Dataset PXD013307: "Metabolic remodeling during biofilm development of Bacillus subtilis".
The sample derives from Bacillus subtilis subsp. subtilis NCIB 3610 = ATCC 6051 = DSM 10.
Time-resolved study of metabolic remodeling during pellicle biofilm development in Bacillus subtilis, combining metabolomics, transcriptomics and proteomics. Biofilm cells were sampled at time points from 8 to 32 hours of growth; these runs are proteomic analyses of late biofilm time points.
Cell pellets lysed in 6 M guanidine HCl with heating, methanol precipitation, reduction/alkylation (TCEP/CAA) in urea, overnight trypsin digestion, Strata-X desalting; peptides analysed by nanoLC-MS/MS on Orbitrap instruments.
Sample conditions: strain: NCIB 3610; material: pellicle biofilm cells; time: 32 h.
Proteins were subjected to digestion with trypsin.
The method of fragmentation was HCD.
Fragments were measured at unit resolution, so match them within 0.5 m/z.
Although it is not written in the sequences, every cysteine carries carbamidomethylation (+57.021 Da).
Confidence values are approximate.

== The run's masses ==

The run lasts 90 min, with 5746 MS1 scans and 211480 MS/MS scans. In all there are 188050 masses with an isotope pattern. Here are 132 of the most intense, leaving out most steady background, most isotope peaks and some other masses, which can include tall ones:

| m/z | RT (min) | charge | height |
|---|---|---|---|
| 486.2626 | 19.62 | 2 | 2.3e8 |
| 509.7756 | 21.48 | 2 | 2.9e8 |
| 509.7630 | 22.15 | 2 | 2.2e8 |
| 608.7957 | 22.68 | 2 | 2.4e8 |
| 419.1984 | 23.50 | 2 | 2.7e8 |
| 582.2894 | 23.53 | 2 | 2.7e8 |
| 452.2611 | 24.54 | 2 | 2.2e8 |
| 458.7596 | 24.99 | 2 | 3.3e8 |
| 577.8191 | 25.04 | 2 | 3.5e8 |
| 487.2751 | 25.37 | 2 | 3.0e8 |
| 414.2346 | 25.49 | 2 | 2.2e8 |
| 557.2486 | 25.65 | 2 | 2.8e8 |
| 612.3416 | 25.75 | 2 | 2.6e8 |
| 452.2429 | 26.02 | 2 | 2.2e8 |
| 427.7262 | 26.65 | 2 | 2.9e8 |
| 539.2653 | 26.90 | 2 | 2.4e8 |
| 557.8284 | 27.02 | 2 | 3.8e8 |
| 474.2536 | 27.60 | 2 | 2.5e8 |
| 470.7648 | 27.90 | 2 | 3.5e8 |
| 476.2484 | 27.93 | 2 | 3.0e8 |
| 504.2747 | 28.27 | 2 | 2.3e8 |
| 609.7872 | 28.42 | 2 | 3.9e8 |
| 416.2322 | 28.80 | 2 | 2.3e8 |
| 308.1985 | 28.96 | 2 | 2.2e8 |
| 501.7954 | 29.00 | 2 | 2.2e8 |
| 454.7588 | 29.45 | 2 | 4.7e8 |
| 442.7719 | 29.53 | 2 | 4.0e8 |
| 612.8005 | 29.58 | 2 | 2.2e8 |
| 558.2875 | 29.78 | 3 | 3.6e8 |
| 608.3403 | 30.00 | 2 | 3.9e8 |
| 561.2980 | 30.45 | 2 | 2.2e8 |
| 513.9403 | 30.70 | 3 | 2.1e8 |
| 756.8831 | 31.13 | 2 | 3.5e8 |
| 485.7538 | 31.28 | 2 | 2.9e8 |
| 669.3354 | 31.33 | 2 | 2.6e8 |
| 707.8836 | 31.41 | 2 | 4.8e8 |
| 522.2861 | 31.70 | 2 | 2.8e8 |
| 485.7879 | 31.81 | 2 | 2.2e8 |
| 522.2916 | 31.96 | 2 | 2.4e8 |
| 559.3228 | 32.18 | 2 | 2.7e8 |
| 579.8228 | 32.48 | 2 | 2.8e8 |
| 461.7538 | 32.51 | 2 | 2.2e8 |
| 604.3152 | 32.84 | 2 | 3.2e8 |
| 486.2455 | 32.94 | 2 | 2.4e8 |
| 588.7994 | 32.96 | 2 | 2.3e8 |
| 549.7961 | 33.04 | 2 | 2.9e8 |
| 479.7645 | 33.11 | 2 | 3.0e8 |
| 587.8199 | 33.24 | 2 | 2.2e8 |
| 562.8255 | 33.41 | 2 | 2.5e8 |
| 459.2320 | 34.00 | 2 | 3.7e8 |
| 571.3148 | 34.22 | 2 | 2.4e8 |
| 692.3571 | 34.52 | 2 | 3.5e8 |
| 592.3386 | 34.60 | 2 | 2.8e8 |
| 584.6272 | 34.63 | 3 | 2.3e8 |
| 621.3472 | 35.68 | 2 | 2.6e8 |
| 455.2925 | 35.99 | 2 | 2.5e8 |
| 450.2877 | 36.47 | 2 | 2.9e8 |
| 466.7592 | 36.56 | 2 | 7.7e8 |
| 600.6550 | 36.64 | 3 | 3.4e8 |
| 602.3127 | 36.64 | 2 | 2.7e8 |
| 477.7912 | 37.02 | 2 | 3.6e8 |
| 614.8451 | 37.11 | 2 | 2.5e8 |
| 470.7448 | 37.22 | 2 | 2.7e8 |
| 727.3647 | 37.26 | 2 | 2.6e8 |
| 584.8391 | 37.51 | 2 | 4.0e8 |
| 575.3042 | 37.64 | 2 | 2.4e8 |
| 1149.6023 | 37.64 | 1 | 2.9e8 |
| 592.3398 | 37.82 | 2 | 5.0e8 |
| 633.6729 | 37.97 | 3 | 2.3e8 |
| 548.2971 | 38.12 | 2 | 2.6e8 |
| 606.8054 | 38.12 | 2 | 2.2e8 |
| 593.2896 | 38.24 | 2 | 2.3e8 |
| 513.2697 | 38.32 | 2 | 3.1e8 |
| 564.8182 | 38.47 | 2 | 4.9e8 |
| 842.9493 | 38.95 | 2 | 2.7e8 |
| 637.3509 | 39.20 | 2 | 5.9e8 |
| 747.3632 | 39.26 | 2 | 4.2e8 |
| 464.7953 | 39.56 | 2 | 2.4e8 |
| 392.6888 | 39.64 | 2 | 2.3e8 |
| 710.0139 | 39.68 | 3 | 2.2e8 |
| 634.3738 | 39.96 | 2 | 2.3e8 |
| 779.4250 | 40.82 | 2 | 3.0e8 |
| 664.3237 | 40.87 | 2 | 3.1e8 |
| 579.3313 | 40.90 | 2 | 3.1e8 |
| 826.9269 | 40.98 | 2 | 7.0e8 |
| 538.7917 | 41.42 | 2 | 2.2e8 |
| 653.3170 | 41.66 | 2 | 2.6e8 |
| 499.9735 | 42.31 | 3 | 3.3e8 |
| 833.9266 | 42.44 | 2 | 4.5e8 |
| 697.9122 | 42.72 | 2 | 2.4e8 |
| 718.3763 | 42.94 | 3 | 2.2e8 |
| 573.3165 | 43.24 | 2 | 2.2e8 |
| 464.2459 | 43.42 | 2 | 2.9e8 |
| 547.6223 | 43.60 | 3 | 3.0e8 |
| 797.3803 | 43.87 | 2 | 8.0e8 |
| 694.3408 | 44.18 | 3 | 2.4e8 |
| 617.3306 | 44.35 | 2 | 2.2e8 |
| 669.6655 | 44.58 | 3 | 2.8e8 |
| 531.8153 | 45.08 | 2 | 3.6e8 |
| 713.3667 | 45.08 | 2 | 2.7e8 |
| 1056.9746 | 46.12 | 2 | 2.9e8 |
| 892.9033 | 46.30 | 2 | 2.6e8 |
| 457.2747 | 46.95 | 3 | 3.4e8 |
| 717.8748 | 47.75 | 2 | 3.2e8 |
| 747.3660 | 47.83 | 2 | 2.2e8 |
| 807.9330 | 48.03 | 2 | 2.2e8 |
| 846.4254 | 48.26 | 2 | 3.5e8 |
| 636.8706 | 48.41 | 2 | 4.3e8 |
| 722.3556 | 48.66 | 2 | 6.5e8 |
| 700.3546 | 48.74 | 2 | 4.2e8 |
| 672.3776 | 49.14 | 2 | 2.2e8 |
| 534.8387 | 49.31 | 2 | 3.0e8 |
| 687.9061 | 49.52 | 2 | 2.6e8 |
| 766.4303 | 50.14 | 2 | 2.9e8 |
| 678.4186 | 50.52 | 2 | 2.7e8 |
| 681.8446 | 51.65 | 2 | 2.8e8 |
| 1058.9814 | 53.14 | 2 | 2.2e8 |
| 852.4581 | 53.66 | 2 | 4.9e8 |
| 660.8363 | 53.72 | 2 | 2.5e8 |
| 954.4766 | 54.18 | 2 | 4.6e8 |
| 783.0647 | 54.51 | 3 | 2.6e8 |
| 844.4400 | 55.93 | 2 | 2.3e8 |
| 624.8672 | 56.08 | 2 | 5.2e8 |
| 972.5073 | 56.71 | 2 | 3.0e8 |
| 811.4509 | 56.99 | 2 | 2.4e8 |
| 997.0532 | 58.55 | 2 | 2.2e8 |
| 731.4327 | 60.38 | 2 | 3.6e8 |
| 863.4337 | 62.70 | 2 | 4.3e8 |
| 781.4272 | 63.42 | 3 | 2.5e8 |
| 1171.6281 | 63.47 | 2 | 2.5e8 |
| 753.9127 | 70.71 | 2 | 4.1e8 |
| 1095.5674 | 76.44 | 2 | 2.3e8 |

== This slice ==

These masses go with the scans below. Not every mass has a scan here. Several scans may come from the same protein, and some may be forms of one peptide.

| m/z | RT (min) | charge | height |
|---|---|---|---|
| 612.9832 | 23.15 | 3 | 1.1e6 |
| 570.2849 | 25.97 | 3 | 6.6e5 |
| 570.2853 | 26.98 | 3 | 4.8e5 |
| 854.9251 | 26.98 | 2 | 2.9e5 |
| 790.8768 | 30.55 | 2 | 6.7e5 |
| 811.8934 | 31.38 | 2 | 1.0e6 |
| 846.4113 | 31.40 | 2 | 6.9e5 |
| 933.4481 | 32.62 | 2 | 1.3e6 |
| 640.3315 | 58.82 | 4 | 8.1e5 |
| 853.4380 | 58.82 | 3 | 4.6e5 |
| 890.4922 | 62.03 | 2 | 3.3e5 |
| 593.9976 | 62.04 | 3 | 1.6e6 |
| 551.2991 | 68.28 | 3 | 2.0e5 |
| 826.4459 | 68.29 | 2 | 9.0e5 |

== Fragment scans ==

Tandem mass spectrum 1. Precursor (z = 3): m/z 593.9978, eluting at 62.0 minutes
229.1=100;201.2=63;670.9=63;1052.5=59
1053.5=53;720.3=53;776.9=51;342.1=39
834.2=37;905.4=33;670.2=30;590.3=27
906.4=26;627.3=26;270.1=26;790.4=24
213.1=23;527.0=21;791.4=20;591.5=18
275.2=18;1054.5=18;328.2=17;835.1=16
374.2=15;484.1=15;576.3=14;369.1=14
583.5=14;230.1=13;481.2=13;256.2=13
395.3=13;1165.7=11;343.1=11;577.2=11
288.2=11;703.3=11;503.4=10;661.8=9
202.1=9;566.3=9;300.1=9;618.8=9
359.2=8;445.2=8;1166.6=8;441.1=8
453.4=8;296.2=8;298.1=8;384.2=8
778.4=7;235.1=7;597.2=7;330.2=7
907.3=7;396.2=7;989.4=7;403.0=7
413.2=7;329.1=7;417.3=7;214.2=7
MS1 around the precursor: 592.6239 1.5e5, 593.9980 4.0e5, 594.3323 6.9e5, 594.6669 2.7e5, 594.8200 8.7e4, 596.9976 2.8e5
Hits:
1. IDLVSSIFDSISEVKK - 0.99
Assigned peaks:
a2 201.2
b2 229.1
y2 275.2
b3 342.1
y3 374.2
a4 413.2
b4 441.1
y8++ 453.4
y4 503.4
y9++ 527.0
y10++ 583.5
y5 590.3
b6-H2O 597.2
y11++ 627.3
y12++ 670.2
y6 703.3
y13++ 720.3
y14++ 776.9
y7 790.4
y15++ 834.2
y8 905.4
y9 1052.5
y10 1165.7
y10 iso1 1166.6

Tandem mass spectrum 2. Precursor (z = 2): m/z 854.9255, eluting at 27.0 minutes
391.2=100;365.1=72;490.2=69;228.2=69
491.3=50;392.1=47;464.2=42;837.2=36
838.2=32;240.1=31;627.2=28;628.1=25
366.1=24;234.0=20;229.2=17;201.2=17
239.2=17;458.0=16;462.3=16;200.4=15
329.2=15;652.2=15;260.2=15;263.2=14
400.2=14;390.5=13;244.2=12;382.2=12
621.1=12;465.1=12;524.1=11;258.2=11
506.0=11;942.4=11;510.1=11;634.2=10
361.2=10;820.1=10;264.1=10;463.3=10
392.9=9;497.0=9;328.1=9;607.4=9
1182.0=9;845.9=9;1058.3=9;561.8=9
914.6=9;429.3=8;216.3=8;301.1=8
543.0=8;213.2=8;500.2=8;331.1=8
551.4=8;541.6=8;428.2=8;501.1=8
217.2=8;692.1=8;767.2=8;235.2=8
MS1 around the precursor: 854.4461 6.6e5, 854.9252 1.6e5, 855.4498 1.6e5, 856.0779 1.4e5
Hits:
1. KQAAEDAVEDQYTLK - 0.99
Assigned peaks:
b2-H2O 239.2
b2-NH3 240.1
y2 260.2
b3 328.1
y3 361.2
b4-NH3 382.2
a5 500.2
y4 524.1
y5 652.2
y6 767.2
precursor-H2O++ 845.9
b9 942.4

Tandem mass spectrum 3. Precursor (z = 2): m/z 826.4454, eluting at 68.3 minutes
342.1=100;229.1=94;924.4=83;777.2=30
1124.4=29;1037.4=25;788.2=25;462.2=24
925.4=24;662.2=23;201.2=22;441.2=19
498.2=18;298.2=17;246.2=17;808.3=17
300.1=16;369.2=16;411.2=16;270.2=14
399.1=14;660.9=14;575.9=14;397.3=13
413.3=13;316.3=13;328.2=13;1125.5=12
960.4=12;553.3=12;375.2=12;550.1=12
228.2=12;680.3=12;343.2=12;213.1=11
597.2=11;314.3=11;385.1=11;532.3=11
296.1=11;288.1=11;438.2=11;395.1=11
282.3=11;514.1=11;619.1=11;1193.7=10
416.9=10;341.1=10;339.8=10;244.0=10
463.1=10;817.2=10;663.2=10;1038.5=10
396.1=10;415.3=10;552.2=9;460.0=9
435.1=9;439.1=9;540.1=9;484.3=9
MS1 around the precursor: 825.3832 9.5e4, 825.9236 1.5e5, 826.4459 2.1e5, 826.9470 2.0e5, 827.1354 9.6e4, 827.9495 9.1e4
Compared with scan 1, this peptide measures about 128.10 Da lighter. Shared peaks include scan 1's b2, b3 and b4. Moved by the same mass: that scan's y3 to 246.2 (y2 here), y4 to 375.2 (y3 here), y5 to 462.2 (y4 here), y7 to 662.2 (y6 here), y8 to 777.2 (y7 here).
Hits:
1. IDLVSSIFDSISEVK - 0.99
Assigned peaks:
y2-H2O 228.2
b2 229.1
y2 246.2
a3 314.3
b3 342.1
y3 375.2
b4 441.2
y4 462.2
y4 iso1 463.1
b6-H2O 597.2
y6 662.2
y6 iso1 663.2
y7 777.2
precursor-H2O++ 817.2
y8 924.4
y8 iso1 925.4
y9 1037.4
y9 iso1 1038.5
y10 1124.4
y10 iso1 1125.5

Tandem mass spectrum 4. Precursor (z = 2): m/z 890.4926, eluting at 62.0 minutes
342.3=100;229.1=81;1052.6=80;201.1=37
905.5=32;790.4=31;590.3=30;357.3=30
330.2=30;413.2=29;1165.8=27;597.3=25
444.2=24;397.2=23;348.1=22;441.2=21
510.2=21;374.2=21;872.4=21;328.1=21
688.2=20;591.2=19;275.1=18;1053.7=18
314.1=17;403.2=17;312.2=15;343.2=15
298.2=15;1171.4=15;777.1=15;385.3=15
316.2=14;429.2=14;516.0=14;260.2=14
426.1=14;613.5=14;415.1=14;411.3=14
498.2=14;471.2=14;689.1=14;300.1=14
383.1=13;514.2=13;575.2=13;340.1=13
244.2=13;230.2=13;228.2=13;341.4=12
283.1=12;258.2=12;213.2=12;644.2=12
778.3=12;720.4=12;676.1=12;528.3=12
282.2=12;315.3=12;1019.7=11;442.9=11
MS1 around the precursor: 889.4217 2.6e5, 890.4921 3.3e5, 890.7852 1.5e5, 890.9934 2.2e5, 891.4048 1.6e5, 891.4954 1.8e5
Same neutral mass as scan 1, at another charge and at about the same time. Shared peaks include scan 1's b3, b4, y2, y3, y5, y7, y8 and y9.
Hits:
1. IDLVSSIFDSISEVKK - 0.99
Assigned peaks:
a2 201.1
b2 229.1
y2-NH3 258.2
y2 275.1
a3 314.1
b3 342.3
y3 374.2
a4 413.2
b4 441.2
b5-H2O 510.2
b5 528.3
y5 590.3
b6-H2O 597.3
y7 790.4
y8 905.5
y9 1052.6
y9 iso1 1053.7

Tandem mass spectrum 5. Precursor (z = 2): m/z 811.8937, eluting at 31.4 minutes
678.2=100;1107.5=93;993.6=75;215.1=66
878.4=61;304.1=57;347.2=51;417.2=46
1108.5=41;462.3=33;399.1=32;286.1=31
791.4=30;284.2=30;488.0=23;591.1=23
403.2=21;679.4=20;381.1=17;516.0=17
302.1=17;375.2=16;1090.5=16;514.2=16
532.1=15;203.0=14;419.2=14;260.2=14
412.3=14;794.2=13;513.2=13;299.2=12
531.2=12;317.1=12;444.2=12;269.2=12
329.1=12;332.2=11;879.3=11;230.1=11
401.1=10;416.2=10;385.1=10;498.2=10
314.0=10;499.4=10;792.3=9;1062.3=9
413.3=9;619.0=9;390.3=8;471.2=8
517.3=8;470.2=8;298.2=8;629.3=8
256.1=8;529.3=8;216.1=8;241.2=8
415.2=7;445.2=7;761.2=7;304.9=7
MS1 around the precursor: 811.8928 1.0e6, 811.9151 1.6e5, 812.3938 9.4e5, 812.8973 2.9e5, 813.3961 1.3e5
Hits:
1. LTSDVNDSISEDSIK - 0.99
Assigned peaks:
b2 215.1
y2 260.2
b3-H2O 284.2
b3 302.1
y3 347.2
b4-H2O 399.1
b4 417.2
y4-H2O 444.2
y4 462.3
b5-H2O 498.2
y5 591.1
y6 678.2
y6 iso1 679.4
y7 791.4
y7 iso1 792.3
y8 878.4
y8 iso1 879.3
y9 993.6
y10 1107.5
y10 iso1 1108.5

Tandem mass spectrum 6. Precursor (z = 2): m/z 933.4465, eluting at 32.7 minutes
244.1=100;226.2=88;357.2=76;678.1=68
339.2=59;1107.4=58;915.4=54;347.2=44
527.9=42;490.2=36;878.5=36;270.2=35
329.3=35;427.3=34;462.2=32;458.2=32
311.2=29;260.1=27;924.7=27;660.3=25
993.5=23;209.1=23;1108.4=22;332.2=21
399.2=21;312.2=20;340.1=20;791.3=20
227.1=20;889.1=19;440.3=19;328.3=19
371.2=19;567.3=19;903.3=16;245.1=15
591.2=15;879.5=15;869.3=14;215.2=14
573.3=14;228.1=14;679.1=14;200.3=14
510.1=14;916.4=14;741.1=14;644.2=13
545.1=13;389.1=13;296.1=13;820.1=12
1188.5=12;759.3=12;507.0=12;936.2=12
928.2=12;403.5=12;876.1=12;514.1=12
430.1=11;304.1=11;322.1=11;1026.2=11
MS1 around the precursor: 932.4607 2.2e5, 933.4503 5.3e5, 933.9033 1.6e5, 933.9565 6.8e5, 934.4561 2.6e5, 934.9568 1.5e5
Relative to scan 5, the neutral mass is about 243.11 Da heavier. Shared peaks include scan 5's y3, y4, y5, y6, y7, y8, y9 and y10. Moved by the same mass: that scan's b2 to 458.2 (b4 here), b4 to 660.3 (b6 here).
Hits:
1. DKLTSDVNDSISEDSIK - 0.90
Assigned peaks:
b2 244.1
y2 260.1
a3 329.3
b3-H2O 339.2
y3 347.2
b3 357.2
a4 430.1
b4 458.2
y4 462.2
b5 or y10-H2O++ 545.1
y5 591.2
b6 660.3
y6 678.1
y6 iso1 679.1
b7 759.3
y7 791.3
y16++ 876.1
y8 878.5
y8 iso1 879.5
precursor-H2O++ 924.7
y9 993.5
y10 1107.4
y10 iso1 1108.4
b11 1188.5

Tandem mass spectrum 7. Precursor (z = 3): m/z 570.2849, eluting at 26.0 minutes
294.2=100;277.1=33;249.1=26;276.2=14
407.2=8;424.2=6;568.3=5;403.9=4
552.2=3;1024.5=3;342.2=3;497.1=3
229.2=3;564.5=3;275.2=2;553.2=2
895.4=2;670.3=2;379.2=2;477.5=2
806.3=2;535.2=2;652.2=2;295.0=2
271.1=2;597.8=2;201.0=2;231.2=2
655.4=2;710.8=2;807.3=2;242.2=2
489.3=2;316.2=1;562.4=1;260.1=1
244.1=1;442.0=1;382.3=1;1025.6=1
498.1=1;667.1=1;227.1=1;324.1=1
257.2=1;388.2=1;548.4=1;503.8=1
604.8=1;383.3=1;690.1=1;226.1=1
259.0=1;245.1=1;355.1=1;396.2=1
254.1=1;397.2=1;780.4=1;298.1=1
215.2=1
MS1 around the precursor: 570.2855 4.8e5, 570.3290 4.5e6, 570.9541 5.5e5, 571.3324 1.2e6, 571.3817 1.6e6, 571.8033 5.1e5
Hits:
1. QAAEDAVEDQYTLKK - 0.90
Assigned peaks:
b5-H2O++ 249.1
y2 275.2
y8+++ 342.2
b5-H2O 497.1
precursor-H2O+++ 564.5
b6-H2O 568.3
y7 895.4
y8 1024.5
y8 iso1 1025.6

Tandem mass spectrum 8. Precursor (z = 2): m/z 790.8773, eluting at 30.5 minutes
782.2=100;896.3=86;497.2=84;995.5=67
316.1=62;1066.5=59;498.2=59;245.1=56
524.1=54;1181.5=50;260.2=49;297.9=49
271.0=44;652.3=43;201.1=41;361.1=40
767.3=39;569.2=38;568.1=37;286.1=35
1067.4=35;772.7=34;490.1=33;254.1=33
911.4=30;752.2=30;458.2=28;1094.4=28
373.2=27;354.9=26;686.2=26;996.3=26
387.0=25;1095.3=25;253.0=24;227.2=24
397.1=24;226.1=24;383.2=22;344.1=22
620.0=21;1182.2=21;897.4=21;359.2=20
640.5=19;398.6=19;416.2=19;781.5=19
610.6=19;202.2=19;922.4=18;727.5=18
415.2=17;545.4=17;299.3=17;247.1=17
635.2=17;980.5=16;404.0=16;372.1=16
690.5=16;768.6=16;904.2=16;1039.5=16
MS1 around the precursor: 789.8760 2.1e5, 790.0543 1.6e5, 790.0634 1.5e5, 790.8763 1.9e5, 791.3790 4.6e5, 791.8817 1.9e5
Against scan 2, the neutral mass is about 128.10 Da lighter. Recurring here: that scan's y2, y3, y4, y5 and y6.
Hits:
1. QAAEDAVEDQYTLK - 0.99
Assigned peaks:
b3-H2O 253.0
b3-NH3 254.1
y2 260.2
b3 271.0
y3-NH3 344.1
y3 361.1
a4 372.1
b4-NH3 383.2
y4 524.1
b6-H2O 568.1
b6-NH3 569.2
y5-NH3 635.2
y5 652.3
y6 767.3
y7 896.3
y7 iso1 897.4
b9-H2O 911.4
y8 995.5
y8 iso1 996.3
y9 1066.5
y9 iso1 1067.4
y10 1181.5

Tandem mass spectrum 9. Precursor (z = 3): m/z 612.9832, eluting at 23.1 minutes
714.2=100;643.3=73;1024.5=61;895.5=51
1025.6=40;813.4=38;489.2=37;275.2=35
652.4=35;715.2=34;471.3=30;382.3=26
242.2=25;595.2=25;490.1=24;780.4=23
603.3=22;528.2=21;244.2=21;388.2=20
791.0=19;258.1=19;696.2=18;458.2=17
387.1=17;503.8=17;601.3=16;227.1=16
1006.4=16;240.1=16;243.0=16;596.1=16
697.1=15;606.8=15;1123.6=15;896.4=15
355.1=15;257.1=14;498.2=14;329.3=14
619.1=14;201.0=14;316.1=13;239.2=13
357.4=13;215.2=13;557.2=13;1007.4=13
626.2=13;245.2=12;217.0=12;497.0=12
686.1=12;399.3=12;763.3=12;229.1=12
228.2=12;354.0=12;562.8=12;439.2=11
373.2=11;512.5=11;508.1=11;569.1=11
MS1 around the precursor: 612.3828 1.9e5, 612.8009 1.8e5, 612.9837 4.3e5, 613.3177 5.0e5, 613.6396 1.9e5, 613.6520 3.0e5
Against scan 2, this peptide measures about 128.09 Da heavier. Moved by the same mass: scan 2's y2 to 388.2 (y3 here), y3 to 489.2 (y4 here), y4 to 652.4 (y5 here), y5 to 780.4 (y6 here), y6 to 895.5 (y7 here).
Hits:
1. KQAAEDAVEDQYTLKK - 0.99
Assigned peaks:
a2 229.1
b2 257.1
y2-NH3 258.1
y2 275.2
y3 388.2
y4-H2O 471.3
y4 489.2
y8-H2O++ or y13+++ 503.8
b5 528.2
y9++ 562.8
b6 643.3
y5 652.4
b7 714.2
b7 iso1 715.2
y6 780.4
y14++ 791.0
b8 813.4
y7 895.5
y7 iso1 896.4
y8 1024.5
y8 iso1 1025.6
y9 1123.6

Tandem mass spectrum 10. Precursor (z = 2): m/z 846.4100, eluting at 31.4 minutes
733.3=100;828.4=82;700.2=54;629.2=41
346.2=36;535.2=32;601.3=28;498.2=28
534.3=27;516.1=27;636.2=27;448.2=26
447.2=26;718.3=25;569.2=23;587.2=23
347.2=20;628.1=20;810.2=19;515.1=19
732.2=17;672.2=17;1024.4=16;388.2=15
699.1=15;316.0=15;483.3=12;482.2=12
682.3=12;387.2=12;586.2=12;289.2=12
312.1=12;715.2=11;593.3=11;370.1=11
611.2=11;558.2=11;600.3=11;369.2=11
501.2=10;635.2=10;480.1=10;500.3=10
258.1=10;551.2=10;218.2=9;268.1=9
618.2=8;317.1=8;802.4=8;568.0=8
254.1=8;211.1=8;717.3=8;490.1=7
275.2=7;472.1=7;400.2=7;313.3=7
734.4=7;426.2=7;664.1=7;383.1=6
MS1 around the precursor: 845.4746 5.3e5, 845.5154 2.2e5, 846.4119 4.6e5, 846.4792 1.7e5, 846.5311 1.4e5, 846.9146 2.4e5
Against scan 9, this peptide measures about 145.12 Da lighter. The peaks in common include scan 9's y2, y3 and y8. Shifted by that mass: scan 9's b5 to 383.1 (b4 here), b6 to 498.2 (b5 here), b7 to 569.2 (b6 here).
Hits:
1. [Gln->pyro-Glu]-QAAEDAVEDQYTLKK - 0.90
Assigned peaks:
b3 254.1
y2-NH3 258.1
y2 275.2
y3-H2O 370.1
b4 383.1
y3 388.2
y7++ 448.2
y4-NH3 472.1
b5-H2O 480.1
b5 498.2
b6-H2O 551.2
b6 569.2
y8 1024.4

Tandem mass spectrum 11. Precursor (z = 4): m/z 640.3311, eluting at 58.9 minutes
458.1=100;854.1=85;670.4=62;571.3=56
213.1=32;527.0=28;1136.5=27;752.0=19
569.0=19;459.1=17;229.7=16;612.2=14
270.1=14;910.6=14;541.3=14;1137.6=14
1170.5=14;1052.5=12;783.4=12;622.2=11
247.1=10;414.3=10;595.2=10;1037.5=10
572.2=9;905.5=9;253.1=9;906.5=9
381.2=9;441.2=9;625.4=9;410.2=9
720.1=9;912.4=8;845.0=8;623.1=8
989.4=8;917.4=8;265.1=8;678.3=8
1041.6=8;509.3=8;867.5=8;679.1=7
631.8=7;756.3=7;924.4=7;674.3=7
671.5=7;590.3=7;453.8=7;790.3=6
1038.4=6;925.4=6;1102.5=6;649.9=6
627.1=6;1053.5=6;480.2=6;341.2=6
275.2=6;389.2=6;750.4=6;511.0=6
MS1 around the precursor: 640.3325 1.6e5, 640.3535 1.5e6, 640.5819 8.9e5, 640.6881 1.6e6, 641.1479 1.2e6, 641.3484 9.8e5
Relative to scan 1, this peptide measures about 778.32 Da heavier. Recurring here: that scan's y5, y7, y8, y9, y9++, y11++, y12++ and y13++.
Hits:
1. EYTDNRIDLVSSIFDSISEVKK - 0.99
Assigned peaks:
a2 265.1
b4 509.3
y9++ 527.0
y5 590.3
a5 595.2
y11++ 627.1
y12++ 670.4
y13++ 720.1
y20+++ 756.3
y7 790.3
y8 905.5
b8-H2O 989.4
y9 1052.5
y9 iso1 1053.5
b9-H2O 1102.5

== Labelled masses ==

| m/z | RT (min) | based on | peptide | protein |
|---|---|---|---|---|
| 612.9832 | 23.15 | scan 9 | KQAAEDAVEDQYTLKK | pgpH |
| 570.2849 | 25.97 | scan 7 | QAAEDAVEDQYTLKK | pgpH |
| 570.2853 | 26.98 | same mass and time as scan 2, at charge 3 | KQAAEDAVEDQYTLK | pgpH |
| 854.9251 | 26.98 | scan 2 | KQAAEDAVEDQYTLK | pgpH |
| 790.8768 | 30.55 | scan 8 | QAAEDAVEDQYTLK | pgpH |
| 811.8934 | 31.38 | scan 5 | LTSDVNDSISEDSIK | pgpH |
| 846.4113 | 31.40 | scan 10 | [Gln->pyro-Glu]-QAAEDAVEDQYTLKK | pgpH |
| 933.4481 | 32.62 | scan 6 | DKLTSDVNDSISEDSIK | pgpH |
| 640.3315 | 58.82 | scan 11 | EYTDNRIDLVSSIFDSISEVKK | pgpH |
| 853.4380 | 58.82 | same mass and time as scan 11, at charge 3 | EYTDNRIDLVSSIFDSISEVKK | pgpH |
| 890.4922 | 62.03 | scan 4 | IDLVSSIFDSISEVKK | pgpH |
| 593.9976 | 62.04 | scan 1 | IDLVSSIFDSISEVKK | pgpH |
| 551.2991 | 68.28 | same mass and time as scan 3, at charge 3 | IDLVSSIFDSISEVK | pgpH |
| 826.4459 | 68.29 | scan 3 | IDLVSSIFDSISEVK | pgpH |

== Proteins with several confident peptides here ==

- Scans 1, 2, 3, 4, 5, 6, 7, 8, 9, 10 and 11: 9 peptides of Cyclic-di-AMP phosphodiesterase PgpH (pgpH, P46344). These scans cover residues 77-114 and 134-150 of its 711 residues.